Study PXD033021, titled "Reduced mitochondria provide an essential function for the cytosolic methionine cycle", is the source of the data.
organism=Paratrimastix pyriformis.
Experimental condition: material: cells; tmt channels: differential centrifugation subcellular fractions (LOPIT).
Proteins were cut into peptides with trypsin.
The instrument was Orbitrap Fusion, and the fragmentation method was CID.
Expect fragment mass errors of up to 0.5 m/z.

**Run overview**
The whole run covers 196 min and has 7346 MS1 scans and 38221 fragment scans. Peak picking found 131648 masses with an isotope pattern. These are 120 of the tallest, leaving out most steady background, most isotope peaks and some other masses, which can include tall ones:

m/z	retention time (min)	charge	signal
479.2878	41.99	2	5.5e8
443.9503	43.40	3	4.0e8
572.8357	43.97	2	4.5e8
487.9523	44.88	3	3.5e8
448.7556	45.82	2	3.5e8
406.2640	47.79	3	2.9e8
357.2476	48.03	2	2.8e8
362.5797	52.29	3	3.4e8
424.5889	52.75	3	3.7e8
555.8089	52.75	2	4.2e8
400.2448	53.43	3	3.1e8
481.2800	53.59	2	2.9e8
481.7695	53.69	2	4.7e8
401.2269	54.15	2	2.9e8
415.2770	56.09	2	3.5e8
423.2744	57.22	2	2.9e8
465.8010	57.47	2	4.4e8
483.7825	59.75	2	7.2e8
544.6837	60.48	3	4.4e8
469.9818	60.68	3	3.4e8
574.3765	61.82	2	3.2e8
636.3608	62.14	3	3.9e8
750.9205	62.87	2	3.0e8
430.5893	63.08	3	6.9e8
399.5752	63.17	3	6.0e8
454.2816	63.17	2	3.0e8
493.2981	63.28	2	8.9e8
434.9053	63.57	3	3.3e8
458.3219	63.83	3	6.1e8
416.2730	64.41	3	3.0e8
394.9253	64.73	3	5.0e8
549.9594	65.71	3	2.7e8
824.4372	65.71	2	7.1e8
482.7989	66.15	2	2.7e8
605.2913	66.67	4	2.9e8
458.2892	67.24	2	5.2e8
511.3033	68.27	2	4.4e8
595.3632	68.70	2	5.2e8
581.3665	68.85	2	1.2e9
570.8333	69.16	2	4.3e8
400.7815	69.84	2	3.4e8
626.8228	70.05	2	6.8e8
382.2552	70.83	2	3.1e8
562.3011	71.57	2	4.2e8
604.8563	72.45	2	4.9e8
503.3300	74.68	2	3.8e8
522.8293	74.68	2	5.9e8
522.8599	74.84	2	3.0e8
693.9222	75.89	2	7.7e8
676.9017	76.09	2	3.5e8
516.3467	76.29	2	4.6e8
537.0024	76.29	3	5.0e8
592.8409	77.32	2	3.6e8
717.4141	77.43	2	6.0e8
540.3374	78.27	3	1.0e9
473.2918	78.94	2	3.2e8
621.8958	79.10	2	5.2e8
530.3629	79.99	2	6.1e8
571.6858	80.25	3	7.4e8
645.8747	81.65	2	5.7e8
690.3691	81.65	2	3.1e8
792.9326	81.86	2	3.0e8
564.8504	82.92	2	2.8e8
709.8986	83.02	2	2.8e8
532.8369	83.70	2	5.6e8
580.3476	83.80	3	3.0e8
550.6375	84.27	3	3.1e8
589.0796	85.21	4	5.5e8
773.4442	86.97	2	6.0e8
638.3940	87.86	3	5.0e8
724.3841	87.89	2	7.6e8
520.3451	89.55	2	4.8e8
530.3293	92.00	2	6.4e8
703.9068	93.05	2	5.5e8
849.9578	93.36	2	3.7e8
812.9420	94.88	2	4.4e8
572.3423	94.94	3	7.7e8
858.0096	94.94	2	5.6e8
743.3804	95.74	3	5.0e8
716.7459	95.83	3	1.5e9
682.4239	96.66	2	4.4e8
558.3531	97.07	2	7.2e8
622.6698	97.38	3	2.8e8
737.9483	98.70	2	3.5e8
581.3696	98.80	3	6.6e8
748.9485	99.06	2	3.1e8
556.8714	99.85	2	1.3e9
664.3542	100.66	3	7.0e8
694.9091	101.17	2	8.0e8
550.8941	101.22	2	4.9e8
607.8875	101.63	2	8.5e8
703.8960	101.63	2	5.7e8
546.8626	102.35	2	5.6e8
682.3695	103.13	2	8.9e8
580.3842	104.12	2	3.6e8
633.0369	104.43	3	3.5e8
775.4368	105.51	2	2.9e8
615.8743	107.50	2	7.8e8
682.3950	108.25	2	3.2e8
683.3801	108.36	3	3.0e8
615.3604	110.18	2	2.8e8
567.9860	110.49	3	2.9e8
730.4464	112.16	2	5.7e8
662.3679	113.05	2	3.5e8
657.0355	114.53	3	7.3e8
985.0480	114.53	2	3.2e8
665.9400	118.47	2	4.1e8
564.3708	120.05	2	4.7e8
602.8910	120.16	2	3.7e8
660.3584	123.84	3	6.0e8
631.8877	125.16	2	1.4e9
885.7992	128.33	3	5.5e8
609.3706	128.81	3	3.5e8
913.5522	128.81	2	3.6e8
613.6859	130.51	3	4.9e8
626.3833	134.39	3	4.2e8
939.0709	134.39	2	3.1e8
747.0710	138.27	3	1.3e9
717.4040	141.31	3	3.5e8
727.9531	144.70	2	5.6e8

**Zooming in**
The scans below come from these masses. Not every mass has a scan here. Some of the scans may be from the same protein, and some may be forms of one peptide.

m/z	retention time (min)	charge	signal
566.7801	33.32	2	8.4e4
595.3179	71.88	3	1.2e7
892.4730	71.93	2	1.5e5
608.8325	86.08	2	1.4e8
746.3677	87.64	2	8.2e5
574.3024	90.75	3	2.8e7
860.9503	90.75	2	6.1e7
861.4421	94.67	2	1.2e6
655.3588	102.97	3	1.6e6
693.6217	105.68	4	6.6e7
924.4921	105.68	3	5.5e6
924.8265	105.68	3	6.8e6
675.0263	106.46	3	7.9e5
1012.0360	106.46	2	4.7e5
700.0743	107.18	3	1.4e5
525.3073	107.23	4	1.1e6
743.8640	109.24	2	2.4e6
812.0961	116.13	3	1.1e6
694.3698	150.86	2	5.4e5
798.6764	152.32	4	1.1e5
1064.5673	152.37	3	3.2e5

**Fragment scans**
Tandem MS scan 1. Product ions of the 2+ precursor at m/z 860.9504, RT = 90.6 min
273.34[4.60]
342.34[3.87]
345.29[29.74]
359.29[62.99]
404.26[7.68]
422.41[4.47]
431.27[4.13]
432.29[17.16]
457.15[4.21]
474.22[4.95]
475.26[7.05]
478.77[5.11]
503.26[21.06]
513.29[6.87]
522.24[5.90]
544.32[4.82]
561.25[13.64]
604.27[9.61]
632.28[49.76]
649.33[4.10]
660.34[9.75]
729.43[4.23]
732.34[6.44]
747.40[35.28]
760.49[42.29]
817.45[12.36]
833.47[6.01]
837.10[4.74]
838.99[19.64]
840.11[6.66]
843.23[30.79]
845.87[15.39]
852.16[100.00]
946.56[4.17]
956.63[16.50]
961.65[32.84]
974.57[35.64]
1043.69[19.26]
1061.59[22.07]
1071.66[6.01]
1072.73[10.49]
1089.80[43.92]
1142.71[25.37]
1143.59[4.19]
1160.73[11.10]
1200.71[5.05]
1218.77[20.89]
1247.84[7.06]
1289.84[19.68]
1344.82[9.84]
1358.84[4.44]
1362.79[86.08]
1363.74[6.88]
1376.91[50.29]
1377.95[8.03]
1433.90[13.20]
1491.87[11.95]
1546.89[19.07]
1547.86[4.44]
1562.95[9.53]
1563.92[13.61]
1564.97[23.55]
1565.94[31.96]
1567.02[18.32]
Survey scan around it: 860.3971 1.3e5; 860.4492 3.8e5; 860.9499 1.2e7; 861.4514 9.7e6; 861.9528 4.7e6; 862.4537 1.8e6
Ranking: {"(tmt)-DSAEQTLSVSDALR": 0.99}
Assignments:
- 359.29: y3
- 474.22: y4
- 561.25: y5
- 660.34: y6
- 747.40: y7
- 961.65: y9
- 1089.80: y10
- 1218.77: y11
- 1289.84: y12
- 1376.91: y13
- 345.29: b1
- 432.29: b2
- 503.26: b3
- 632.28: b4
- 760.49: b5
- 974.57: b7
- 1061.59: b8
- 1160.73: b9
- 1247.84: b10
- 1362.79: b11
- 1433.90: b12
- 1546.89: b13
- 342.34: y3-17
- 544.32: y5-17
- 729.43: y7-18
- 1071.66: y10-18
- 1072.73: y10-17
- 1200.71: y11-18
- 1358.84: y13-18
- 956.63: b7-18
- 1043.69: b8-18
- 1142.71: b9-18
- 1344.82: b11-18
- 404.26: a2
- 475.26: a3
- 732.34: a5
- 833.47: a6
- 946.56: a7
- 852.16: precursor-18^2+
- 1363.74: b11 isotope
- 1377.95: y13 isotope
- 1547.86: b13 isotope

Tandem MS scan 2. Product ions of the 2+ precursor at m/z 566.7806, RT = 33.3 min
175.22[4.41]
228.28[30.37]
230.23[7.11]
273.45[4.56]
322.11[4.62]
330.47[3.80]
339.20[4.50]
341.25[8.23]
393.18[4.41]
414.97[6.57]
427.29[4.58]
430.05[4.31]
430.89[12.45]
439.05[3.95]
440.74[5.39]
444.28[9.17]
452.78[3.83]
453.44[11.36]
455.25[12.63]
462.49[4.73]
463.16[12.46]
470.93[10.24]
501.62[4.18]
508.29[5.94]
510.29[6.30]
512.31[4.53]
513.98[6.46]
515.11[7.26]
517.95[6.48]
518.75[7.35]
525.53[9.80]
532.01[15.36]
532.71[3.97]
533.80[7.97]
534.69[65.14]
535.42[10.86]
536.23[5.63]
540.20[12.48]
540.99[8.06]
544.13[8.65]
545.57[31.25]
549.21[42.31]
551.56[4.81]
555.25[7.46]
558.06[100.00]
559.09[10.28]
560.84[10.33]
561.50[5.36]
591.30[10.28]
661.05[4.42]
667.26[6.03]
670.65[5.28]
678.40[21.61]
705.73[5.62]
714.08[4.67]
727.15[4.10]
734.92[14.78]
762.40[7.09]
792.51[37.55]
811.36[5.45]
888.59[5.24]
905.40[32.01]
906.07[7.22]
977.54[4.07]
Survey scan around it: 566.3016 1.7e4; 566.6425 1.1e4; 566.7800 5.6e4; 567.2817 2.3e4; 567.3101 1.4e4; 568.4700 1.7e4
Ranking: {"INLNSQC(cam)QR": 0.99}
Assignments:
- 175.22: y1
- 463.16: y3
- 591.30: y4
- 678.40: y5
- 792.51: y6
- 905.40: y7
- 453.44: y7^2+
- 510.29: y8^2+
- 228.28: b2
- 341.25: b3
- 455.25: b4
- 444.28: y7-18^2+
- 427.29: a4
- 558.06: precursor-18^2+

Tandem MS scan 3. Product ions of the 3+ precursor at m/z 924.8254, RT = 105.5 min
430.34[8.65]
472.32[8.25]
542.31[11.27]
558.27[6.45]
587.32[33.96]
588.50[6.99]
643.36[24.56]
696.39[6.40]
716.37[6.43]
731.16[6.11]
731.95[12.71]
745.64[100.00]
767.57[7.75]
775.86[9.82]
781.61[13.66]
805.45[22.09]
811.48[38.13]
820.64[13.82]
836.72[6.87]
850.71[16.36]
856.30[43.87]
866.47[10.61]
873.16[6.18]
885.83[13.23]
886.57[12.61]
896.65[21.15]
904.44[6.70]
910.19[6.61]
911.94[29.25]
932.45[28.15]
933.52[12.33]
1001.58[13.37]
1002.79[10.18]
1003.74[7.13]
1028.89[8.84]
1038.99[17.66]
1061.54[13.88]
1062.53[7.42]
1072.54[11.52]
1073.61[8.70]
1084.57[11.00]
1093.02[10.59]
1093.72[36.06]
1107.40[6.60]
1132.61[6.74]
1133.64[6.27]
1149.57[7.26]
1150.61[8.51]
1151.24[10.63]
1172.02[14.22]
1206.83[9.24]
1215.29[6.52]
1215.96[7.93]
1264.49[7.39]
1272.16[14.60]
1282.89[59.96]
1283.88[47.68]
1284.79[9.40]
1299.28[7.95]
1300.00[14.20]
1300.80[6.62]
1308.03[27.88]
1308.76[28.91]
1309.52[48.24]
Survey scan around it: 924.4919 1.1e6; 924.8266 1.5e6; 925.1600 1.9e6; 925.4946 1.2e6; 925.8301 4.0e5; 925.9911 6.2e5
Ranking: {"(tmt)-LEDETDEAK(tmt)PLAAYAHEALAR as its M+1 isotope": 0.99}
Assignments:
- 430.34: y4
- 696.39: y6
- 1001.58: y9
- 1072.54: y10
- 1282.89: y12
- 820.64: y13^2+
- 856.30: y14^2+
- 1028.89: y17^2+
- 1093.02: y18^2+
- 1150.61: y19^2+
- 1215.29: y20^2+
- 472.32: b2
- 587.32: b3
- 716.37: b4
- 932.45: b6
- 1061.54: b7
- 1132.61: b8
- 745.64: b9^2+
- 850.71: b11^2+
- 1038.99: b15^2+
- 1107.40: b16^2+
- 1172.02: b17^2+
- 781.61: b17^3+
- 805.45: b18^3+
- 1299.28: b20^2+
- 542.31: y5-17
- 811.48: y13-18^2+
- 588.50: b3 isotope
- 933.52: b6 isotope
- 1062.53: b7 isotope
- 1073.61: y10 isotope
- 1283.88: y12 isotope

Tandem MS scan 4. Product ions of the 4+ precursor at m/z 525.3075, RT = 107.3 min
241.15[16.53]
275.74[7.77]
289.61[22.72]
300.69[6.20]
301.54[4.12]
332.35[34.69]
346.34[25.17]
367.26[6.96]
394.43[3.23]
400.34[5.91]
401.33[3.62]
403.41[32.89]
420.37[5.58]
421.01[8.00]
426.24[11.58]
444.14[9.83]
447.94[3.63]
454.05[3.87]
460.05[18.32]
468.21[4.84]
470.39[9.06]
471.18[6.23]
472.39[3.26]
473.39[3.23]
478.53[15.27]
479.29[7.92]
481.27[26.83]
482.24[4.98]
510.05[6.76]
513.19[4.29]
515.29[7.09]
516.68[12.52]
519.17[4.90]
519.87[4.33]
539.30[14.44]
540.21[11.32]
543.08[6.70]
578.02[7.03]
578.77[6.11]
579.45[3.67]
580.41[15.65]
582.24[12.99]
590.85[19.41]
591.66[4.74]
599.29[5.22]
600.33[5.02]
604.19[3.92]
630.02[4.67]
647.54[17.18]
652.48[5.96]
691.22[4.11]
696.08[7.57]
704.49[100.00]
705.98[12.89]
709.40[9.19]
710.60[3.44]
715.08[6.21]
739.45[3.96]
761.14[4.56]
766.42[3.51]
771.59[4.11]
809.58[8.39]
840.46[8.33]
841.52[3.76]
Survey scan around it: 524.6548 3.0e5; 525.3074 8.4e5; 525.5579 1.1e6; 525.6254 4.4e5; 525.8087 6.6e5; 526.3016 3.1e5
Ranking: {"(tmt)-HNPLNIQIVTSILHNR": 0.99}
Assignments:
- 426.24: y3
- 539.30: y4
- 652.48: y5
- 739.45: y6
- 840.46: y7
- 421.01: y7^2+
- 470.39: y8^2+
- 590.85: y10^2+
- 647.54: y11^2+
- 704.49: y12^2+
- 761.14: y13^2+
- 809.58: y14^2+
- 367.26: b1
- 481.27: b2
- 241.15: b2^2+
- 289.61: b3^2+
- 346.34: b4^2+
- 403.41: b5^2+
- 460.05: b6^2+
- 580.41: b8^2+
- 630.02: b9^2+
- 482.24: b2 isotope
- 841.52: y7 isotope

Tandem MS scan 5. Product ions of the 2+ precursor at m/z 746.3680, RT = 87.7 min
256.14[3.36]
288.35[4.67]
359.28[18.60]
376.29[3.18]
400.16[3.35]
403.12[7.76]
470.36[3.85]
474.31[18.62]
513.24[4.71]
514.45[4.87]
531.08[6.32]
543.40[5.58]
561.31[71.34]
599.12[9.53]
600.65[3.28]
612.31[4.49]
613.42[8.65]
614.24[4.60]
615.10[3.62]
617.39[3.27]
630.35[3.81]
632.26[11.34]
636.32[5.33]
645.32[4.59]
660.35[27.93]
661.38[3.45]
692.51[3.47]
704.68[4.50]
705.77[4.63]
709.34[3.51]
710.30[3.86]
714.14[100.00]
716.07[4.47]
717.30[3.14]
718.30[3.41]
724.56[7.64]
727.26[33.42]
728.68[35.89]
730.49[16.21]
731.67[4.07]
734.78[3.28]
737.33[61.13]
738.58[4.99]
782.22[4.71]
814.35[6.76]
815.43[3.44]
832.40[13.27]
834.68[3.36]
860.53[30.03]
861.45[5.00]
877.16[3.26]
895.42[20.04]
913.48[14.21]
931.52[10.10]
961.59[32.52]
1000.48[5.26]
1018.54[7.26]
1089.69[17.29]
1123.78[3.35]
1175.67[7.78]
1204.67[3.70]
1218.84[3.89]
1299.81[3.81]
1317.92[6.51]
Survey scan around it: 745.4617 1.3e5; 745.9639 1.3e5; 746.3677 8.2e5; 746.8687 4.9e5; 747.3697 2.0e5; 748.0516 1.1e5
Against scan 1, the neutral mass is about 229.16 Da lighter. Shared peaks include scan 1's y3, y4, y5, y6, y9 and y10. Moved by the same mass: scan 1's b4 to 403.12, b8 to 832.40, b9 to 931.52, b10 to 1018.54, b12 to 1204.67.
Ranking: {"DSAEQTLSVSDALR": 0.99}
Assignments:
- 288.35: y2
- 359.28: y3
- 474.31: y4
- 561.31: y5
- 660.35: y6
- 860.53: y8
- 961.59: y9
- 1089.69: y10
- 403.12: b4
- 632.26: b6
- 832.40: b8
- 931.52: b9
- 1018.54: b10
- 1204.67: b12
- 543.40: y5-18
- 730.49: y7-17
- 256.14: b3-18
- 513.24: b5-18
- 814.35: b8-18
- 913.48: b9-18
- 1000.48: b10-18
- 737.33: precursor-18^2+
- 661.38: y6 isotope
- 731.67: y7-17 isotope
- 861.45: y8 isotope

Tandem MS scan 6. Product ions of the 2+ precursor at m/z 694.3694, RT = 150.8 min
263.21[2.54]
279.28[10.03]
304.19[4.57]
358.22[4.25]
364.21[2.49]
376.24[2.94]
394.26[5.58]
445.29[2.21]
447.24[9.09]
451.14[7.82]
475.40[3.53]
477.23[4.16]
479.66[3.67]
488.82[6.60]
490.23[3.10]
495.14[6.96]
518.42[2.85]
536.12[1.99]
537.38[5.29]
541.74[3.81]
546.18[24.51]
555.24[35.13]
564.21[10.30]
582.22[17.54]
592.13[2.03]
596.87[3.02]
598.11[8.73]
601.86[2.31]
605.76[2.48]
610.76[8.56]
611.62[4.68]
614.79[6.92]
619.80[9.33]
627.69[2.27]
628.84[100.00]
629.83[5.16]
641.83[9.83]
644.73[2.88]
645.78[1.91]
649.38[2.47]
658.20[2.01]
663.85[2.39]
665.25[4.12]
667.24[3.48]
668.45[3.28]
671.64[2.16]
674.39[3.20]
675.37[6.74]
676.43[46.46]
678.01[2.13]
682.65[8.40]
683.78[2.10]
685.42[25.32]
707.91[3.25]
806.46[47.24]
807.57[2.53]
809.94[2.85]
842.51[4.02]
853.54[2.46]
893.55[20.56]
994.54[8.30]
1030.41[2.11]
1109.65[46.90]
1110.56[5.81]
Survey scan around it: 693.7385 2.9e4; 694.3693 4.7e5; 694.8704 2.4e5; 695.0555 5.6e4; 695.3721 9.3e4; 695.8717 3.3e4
Ranking: {"(tmt)-QSTFLSTDFL": 0.99}
Assignments:
- 279.28: y2
- 394.26: y3
- 495.14: y4
- 582.22: y5
- 842.51: y7
- 1030.41: y9
- 358.22: b1
- 445.29: b2
- 546.18: b3
- 806.46: b5
- 893.55: b6
- 994.54: b7
- 1109.65: b8
- 376.24: y3-18
- 477.23: y4-18
- 564.21: y5-18
- 675.37: b4-18
- 676.43: b4-17
- 518.42: a3
- 685.42: precursor-18^2+
- 807.57: b5 isotope
- 1110.56: b8 isotope

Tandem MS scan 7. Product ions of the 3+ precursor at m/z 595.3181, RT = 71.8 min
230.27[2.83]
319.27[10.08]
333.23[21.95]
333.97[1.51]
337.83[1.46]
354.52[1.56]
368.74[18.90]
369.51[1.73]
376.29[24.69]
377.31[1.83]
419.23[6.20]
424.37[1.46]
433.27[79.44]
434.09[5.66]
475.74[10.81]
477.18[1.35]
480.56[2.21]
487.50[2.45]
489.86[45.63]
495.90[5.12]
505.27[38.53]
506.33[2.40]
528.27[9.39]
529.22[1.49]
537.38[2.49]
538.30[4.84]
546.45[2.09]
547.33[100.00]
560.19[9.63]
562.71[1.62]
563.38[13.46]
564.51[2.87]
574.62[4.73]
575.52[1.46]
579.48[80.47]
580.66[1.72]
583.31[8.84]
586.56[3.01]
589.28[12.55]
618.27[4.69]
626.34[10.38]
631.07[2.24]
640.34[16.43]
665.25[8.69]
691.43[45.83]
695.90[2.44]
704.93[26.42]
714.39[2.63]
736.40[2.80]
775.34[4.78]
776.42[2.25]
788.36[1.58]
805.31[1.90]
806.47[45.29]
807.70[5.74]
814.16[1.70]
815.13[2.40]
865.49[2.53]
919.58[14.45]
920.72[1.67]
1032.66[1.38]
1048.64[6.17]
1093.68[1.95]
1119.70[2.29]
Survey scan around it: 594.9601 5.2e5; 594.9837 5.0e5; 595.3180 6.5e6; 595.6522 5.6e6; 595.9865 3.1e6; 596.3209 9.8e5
Ranking: {"(tmt)-GPSGHAEIDWEK(tmt)": 0.99}
Assignments:
- 376.29: y1
- 505.27: y2
- 691.43: y3
- 806.47: y4
- 919.58: y5
- 1048.64: y6
- 1119.70: y7
- 560.19: y7^2+
- 528.27: b4
- 665.25: b5
- 333.23: b5^2+
- 736.40: b6
- 368.74: b6^2+
- 865.49: b7
- 433.27: b7^2+
- 489.86: b8^2+
- 547.33: b9^2+
- 640.34: b10^2+
- 704.93: b11^2+
- 538.30: b9-18^2+
- 695.90: b11-18^2+
- 589.28: precursor-18^3+
- 377.31: y1 isotope
- 506.33: y2 isotope
- 529.22: b4 isotope
- 920.72: y5 isotope

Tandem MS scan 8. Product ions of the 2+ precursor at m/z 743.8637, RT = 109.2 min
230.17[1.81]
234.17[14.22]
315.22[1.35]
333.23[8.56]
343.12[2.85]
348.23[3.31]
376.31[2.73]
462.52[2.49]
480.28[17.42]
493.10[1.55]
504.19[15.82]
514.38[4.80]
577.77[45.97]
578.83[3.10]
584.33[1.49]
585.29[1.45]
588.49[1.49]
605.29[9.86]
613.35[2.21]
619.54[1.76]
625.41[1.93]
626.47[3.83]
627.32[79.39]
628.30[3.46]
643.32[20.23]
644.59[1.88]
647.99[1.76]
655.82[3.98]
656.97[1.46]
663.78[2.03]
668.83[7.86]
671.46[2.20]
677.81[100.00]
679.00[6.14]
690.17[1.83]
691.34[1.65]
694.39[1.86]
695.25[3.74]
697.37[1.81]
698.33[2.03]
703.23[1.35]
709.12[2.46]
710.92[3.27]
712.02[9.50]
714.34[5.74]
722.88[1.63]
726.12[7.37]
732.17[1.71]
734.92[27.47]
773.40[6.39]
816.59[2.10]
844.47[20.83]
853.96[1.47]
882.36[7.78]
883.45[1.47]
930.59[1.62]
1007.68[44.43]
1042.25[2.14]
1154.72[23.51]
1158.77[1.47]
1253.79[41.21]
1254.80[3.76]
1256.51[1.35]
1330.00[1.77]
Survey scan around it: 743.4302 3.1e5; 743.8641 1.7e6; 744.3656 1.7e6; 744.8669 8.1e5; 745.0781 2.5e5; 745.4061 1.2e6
Ranking: {"(tmt)-NC(cam)TPAAYFVTN": 0.99}
Assignments:
- 234.17: y2
- 333.23: y3
- 480.28: y4
- 643.32: y5
- 714.34: y6
- 882.36: y8
- 504.19: b2
- 605.29: b3
- 773.40: b5
- 844.47: b6
- 1007.68: b7
- 1154.72: b8
- 1253.79: b9
- 734.92: precursor-18^2+
- 883.45: y8 isotope
- 1254.80: b9 isotope

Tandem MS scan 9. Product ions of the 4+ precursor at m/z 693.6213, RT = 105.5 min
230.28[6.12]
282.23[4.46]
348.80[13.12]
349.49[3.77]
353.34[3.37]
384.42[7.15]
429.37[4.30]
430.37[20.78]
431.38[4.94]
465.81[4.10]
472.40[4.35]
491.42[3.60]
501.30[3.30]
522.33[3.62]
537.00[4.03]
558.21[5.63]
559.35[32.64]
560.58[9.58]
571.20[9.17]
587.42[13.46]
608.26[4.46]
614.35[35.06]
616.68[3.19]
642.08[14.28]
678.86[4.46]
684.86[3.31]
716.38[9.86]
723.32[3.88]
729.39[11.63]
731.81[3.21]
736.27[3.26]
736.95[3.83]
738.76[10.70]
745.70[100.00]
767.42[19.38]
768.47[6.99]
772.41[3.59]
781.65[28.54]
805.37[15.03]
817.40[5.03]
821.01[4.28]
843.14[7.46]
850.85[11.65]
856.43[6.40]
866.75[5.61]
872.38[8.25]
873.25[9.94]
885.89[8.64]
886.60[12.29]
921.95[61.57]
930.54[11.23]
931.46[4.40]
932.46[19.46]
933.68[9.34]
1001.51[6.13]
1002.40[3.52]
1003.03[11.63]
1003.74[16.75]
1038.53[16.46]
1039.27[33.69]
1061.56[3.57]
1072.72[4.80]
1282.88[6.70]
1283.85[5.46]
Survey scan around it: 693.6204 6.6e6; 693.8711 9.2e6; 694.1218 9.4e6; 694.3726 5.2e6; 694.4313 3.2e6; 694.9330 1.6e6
Ranking: {"(tmt)-LEDETDEAK(tmt)PLAAYAHEALAR": 0.99}
Assignments:
- 430.37: y4
- 559.35: y5
- 348.80: y6^2+
- 767.42: y7
- 384.42: y7^2+
- 930.54: y8
- 465.81: y8^2+
- 1001.51: y9
- 501.30: y9^2+
- 1072.72: y10
- 537.00: y10^2+
- 642.08: y12^2+
- 571.20: y14^3+
- 614.35: y15^3+
- 729.39: y18^3+
- 472.40: b2
- 587.42: b3
- 716.38: b4
- 817.40: b5
- 932.46: b6
- 1061.56: b7
- 745.70: b9^2+
- 850.85: b11^2+
- 885.89: b12^2+
- 921.95: b13^2+
- 1003.03: b14^2+
- 1038.53: b15^2+
- 738.76: b16^3+
- 781.65: b17^3+
- 805.37: b18^3+
- 431.38: y4 isotope
- 768.47: y7 isotope
- 931.46: y8 isotope
- 1002.40: y9 isotope

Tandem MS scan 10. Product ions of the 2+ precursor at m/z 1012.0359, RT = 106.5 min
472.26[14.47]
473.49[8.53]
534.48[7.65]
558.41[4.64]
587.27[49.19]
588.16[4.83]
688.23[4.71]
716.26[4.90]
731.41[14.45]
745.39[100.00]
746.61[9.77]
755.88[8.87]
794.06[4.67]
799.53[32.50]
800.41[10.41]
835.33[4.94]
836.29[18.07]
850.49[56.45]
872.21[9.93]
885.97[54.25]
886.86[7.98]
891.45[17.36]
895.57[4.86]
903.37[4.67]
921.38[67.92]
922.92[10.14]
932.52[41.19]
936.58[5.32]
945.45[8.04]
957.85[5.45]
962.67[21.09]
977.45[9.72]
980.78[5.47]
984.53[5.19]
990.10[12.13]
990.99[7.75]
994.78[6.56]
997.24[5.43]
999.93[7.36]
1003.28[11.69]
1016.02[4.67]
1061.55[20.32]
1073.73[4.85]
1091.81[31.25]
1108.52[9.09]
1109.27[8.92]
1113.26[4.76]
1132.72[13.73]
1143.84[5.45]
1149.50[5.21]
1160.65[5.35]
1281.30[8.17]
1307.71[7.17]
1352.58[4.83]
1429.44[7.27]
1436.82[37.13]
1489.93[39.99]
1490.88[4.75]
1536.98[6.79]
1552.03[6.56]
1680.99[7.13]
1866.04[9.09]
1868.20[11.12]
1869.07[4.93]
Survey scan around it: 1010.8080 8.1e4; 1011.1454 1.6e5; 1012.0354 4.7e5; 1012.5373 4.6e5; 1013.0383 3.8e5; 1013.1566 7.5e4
Relative to scan 9, this peptide measures about 748.40 Da lighter. The peaks in common include scan 9's b2, b3, b4, b6, b7, b9^2+, b11^2+ and b12^2+.
Ranking: {"(tmt)-LEDETDEAK(tmt)PLAAY": 0.99}
Assignments:
- 534.48: y5
- 891.45: y6
- 962.67: y7
- 1091.81: y8
- 1307.71: y10
- 1436.82: y11
- 1552.03: y12
- 1680.99: y13
- 472.26: b2
- 587.27: b3
- 716.26: b4
- 932.52: b6
- 1061.55: b7
- 1132.72: b8
- 1489.93: b9
- 745.39: b9^2+
- 794.06: b10^2+
- 850.49: b11^2+
- 885.97: b12^2+
- 921.38: b13^2+
- 1073.73: y8-18
- 799.53: b5-18
- 1003.28: precursor-18^2+
- 588.16: b3 isotope
- 800.41: b5-18 isotope
- 1490.88: b9 isotope

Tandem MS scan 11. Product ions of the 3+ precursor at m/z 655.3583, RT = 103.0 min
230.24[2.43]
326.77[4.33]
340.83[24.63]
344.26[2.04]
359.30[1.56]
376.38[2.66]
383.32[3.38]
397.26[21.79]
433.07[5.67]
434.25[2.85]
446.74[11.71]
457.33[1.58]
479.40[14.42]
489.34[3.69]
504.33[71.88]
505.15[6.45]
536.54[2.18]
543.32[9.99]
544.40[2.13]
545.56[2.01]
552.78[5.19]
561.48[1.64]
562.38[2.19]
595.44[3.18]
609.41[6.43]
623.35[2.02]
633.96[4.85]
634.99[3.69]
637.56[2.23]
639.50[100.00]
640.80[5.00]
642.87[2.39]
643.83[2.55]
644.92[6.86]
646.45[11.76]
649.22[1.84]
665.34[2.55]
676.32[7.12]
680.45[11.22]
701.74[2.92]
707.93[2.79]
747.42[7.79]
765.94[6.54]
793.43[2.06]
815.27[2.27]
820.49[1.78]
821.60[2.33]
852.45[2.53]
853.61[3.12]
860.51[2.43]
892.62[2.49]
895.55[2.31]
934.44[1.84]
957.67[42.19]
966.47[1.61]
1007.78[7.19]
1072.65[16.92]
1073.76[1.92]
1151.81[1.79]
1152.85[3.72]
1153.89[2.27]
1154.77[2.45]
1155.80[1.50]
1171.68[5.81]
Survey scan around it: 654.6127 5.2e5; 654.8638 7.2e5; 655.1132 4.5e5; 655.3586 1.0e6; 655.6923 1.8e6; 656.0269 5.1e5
Ranking: {"(tmt)-EIAHLVDPLANQVC(cam)R": 0.99}
Assignments:
- 562.38: y4
- 676.32: y5
- 747.42: y6
- 860.51: y7
- 957.67: y8
- 479.40: y8^2+
- 1072.65: y9
- 1171.68: y10
- 642.87: y11^2+
- 359.30: b1
- 543.32: b3
- 680.45: b4
- 340.83: b4^2+
- 793.43: b5
- 397.26: b5^2+
- 892.62: b6
- 446.74: b6^2+
- 1007.78: b7
- 504.33: b7^2+
- 609.41: b9^2+
- 644.92: b10^2+
- 895.55: b14^2+
- 544.40: b3 isotope
- 1073.76: y9 isotope

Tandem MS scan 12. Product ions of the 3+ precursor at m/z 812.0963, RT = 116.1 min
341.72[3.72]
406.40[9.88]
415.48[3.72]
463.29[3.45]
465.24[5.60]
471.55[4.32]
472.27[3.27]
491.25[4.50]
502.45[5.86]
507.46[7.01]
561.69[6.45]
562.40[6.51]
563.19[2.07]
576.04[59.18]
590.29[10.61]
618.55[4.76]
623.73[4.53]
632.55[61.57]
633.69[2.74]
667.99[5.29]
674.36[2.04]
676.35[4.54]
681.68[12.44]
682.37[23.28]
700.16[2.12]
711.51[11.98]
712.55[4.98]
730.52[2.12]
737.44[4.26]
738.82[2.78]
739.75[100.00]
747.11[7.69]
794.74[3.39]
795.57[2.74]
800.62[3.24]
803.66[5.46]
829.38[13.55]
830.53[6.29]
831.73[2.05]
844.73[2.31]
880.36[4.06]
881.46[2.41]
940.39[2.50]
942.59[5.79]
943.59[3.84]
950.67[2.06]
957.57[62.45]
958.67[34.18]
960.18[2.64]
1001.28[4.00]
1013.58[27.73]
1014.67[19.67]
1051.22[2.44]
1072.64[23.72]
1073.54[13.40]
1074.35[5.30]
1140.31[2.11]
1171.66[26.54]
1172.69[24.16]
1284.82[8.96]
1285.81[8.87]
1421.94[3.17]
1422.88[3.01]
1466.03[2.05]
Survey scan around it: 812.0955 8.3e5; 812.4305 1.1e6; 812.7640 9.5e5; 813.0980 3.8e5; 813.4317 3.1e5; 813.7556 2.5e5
Relative to scan 11, the neutral mass is about 470.21 Da heavier. The peaks in common include scan 11's y4, y5, y8, y9 and y10. Shifted by that mass, divided by the ion's charge: scan 11's b1 to 829.38 (b6 here), b3 to 1013.58 (b8 here), b4^2+ to 576.04 (b9^2+ here), b5^2+ to 632.55 (b10^2+ here), b6^2+ to 681.68 (b11^2+ here).
Ranking: {"(tmt)-GTNPTEIAHLVDPLANQVC(cam)R": 0.99}
Assignments:
- 562.40: y4
- 676.35: y5
- 957.57: y8
- 1072.64: y9
- 1171.66: y10
- 1284.82: y11
- 1421.94: y12
- 711.51: y12^2+
- 747.11: y13^2+
- 803.66: y14^2+
- 502.45: b3
- 829.38: b6
- 942.59: b7
- 1013.58: b8
- 576.04: b9^2+
- 632.55: b10^2+
- 681.68: b11^2+
- 739.75: b12^2+
- 844.73: b14^2+
- 1001.28: b17^2+
- 830.53: b6 isotope
- 943.59: b7 isotope
- 958.67: y8 isotope
- 1014.67: b8 isotope
- 1073.54: y9 isotope
- 1172.69: y10 isotope
- 1285.81: y11 isotope
- 1422.88: y12 isotope

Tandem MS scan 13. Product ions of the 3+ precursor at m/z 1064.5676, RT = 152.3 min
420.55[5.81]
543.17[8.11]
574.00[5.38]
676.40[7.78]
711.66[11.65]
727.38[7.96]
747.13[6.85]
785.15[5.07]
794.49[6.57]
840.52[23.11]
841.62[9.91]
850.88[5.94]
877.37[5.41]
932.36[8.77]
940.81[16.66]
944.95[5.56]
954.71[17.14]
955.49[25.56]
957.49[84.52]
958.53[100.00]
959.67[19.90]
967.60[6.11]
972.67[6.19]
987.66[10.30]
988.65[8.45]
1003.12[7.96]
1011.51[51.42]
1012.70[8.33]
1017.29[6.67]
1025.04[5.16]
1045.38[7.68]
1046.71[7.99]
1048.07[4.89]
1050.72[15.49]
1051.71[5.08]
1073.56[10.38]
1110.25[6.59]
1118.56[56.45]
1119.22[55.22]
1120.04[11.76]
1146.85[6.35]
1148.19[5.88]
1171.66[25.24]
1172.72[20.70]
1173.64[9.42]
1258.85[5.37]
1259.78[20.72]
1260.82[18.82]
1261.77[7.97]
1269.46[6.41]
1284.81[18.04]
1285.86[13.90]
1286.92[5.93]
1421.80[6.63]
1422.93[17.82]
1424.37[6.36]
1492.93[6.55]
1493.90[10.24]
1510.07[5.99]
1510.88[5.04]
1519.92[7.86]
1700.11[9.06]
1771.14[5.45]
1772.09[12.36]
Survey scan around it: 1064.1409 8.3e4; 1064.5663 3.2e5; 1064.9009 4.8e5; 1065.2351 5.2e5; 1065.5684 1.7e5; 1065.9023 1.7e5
Relative to scan 12, this peptide measures about 757.41 Da heavier. Recurring here: scan 12's y5, y8, y10, y11, y12, y12^2+ and y13^2+. Shifted by that mass, divided by the ion's charge: scan 12's b3 to 1259.78 (b10 here), b7 to 1700.11 (b14 here), b8 to 1771.14 (b15 here), b9^2+ to 954.71 (b16^2+ here), b10^2+ to 1011.51 (b17^2+ here).
Ranking: {"(tmt)-GQQLAIFGTNPTEIAHLVDPLANQVC(cam)R": 0.90}
Assignments:
- 676.40: y5
- 957.49: y8
- 1171.66: y10
- 1284.81: y11
- 1421.80: y12
- 711.66: y12^2+
- 1492.93: y13
- 747.13: y13^2+
- 727.38: b5
- 840.52: b6
- 987.66: b7
- 1259.78: b10
- 1700.11: b14
- 1771.14: b15
- 954.71: b16^2+
- 1011.51: b17^2+
- 1118.56: b19^2+
- 1258.85: b22^2+
- 841.62: b6 isotope
- 1172.72: y10 isotope
- 1260.82: b10 isotope
- 1285.86: y11 isotope

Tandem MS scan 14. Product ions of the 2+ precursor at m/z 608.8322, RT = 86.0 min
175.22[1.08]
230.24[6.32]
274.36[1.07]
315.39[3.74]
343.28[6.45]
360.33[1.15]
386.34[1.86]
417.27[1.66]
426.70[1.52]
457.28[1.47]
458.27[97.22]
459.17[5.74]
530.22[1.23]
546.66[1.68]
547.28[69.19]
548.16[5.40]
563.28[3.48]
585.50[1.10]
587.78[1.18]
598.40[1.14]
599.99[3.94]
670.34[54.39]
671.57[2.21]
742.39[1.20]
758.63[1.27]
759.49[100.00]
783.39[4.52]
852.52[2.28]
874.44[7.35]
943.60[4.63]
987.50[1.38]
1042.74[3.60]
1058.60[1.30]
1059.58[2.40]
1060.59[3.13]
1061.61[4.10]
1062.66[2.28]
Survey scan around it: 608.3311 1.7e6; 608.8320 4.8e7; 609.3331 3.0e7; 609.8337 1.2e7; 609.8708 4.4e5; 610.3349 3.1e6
Ranking: {"(tmt)-IDPDLC(cam)VR": 0.99}
Assignments:
- 547.28: y4
- 759.49: y6
- 874.44: y7
- 343.28: b1
- 458.27: b2
- 670.34: b4
- 783.39: b5
- 943.60: b6
- 1042.74: b7
- 315.39: a1
- 599.99: precursor-18^2+
- 459.17: b2 isotope
- 548.16: y4 isotope

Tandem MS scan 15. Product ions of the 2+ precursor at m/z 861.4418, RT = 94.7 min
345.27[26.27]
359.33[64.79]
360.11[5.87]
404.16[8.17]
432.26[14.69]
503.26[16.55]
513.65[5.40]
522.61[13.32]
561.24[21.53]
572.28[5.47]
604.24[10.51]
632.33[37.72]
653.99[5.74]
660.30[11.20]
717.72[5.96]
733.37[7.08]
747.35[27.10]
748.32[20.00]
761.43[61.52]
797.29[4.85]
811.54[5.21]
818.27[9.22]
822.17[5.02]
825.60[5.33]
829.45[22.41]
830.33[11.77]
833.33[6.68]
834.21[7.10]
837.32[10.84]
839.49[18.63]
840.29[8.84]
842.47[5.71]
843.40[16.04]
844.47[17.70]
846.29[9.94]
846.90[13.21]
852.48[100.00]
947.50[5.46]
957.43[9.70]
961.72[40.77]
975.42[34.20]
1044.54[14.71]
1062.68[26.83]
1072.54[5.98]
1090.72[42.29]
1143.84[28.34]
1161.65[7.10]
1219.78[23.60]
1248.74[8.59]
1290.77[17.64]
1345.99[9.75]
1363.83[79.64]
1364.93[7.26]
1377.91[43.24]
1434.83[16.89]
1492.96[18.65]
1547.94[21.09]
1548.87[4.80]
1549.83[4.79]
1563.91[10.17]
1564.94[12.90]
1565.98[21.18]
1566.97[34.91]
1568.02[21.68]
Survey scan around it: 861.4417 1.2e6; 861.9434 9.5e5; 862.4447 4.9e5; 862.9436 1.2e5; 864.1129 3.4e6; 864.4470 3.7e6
Relative to scan 1, the neutral mass is about 0.98 Da heavier. The peaks in common include scan 1's b2, b3, b4, y3, y5, y6, y7 and y9.
Ranking: {"(tmt)-DSAEQ(deam)TLSVSDALR": 0.99}
Assignments:
- 359.33: y3
- 561.24: y5
- 660.30: y6
- 747.35: y7
- 961.72: y9
- 1090.72: y10
- 1219.78: y11
- 1290.77: y12
- 1377.91: y13
- 345.27: b1
- 432.26: b2
- 503.26: b3
- 632.33: b4
- 761.43: b5
- 975.42: b7
- 1062.68: b8
- 1161.65: b9
- 1248.74: b10
- 1363.83: b11
- 1434.83: b12
- 1547.94: b13
- 842.47: y8-18
- 1072.54: y10-18
- 844.47: b6-18
- 1044.54: b8-18
- 404.16: a2
- 733.37: a5
- 947.50: a7
- 852.48: precursor-18^2+
- 1364.93: b11 isotope
- 1548.87: b13 isotope

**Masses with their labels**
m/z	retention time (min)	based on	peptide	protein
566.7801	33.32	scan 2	INLNSQC(cam)QR	Succinate-semialdehyde dehydrogenase, mitochondrial (A0ABQ8UZC9)
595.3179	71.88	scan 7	(tmt)-GPSGHAEIDWEK(tmt)	Fe-hydrogenase (A0ABQ8UFD4)
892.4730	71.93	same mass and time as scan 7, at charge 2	(tmt)-GPSGHAEIDWEK(tmt)	Fe-hydrogenase (A0ABQ8UFD4)
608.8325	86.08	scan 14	(tmt)-IDPDLC(cam)VR	Fe-hydrogenase (A0ABQ8UFD4)
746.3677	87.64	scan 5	DSAEQTLSVSDALR	Succinate-semialdehyde dehydrogenase, mitochondrial (A0ABQ8UZC9)
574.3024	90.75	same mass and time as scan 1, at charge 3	(tmt)-DSAEQTLSVSDALR	Succinate-semialdehyde dehydrogenase, mitochondrial (A0ABQ8UZC9)
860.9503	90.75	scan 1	(tmt)-DSAEQTLSVSDALR	Succinate-semialdehyde dehydrogenase, mitochondrial (A0ABQ8UZC9)
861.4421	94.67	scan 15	(tmt)-DSAEQ(deam)TLSVSDALR	Succinate-semialdehyde dehydrogenase, mitochondrial (A0ABQ8UZC9)
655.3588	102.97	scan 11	(tmt)-EIAHLVDPLANQVC(cam)R	Succinate-semialdehyde dehydrogenase, mitochondrial (A0ABQ8UZC9)
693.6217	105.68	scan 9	(tmt)-LEDETDEAK(tmt)PLAAYAHEALAR	Fe-hydrogenase (A0ABQ8UFD4)
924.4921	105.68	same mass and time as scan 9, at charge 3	(tmt)-LEDETDEAK(tmt)PLAAYAHEALAR	Fe-hydrogenase (A0ABQ8UFD4)
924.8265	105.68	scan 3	(tmt)-LEDETDEAK(tmt)PLAAYAHEALAR as its M+1 isotope	Fe-hydrogenase (A0ABQ8UFD4)
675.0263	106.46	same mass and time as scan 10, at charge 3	(tmt)-LEDETDEAK(tmt)PLAAY	Fe-hydrogenase (A0ABQ8UFD4)
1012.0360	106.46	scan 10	(tmt)-LEDETDEAK(tmt)PLAAY	Fe-hydrogenase (A0ABQ8UFD4)
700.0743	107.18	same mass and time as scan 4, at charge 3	(tmt)-HNPLNIQIVTSILHNR	Succinate-semialdehyde dehydrogenase, mitochondrial (A0ABQ8UZC9)
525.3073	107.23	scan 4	(tmt)-HNPLNIQIVTSILHNR	Succinate-semialdehyde dehydrogenase, mitochondrial (A0ABQ8UZC9)
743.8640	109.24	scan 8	(tmt)-NC(cam)TPAAYFVTN	Fe-hydrogenase (A0ABQ8UFD4)
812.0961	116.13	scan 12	(tmt)-GTNPTEIAHLVDPLANQVC(cam)R	Succinate-semialdehyde dehydrogenase, mitochondrial (A0ABQ8UZC9)
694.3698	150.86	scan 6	(tmt)-QSTFLSTDFL	Succinate-semialdehyde dehydrogenase, mitochondrial (A0ABQ8UZC9)
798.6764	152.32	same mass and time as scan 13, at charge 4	(tmt)-GQQLAIFGTNPTEIAHLVDPLANQVC(cam)R	Succinate-semialdehyde dehydrogenase, mitochondrial (A0ABQ8UZC9)
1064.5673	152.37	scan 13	(tmt)-GQQLAIFGTNPTEIAHLVDPLANQVC(cam)R	Succinate-semialdehyde dehydrogenase, mitochondrial (A0ABQ8UZC9)

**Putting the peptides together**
- Scans 1, 2, 4, 5, 6, 11, 12, 13 and 15: 7 peptides of Succinate-semialdehyde dehydrogenase, mitochondrial (PAPYR_1330, A0ABQ8UZC9). These scans cover residues 470-505, 517-530 and 542-567 of its 568 residues.
- Scans 3, 7, 8, 9, 10 and 14: 5 peptides of Fe-hydrogenase (PAPYR_6388, A0ABQ8UFD4). These scans cover residues 91-111, 129-139, 167-174 and 206-217 of its 626 residues.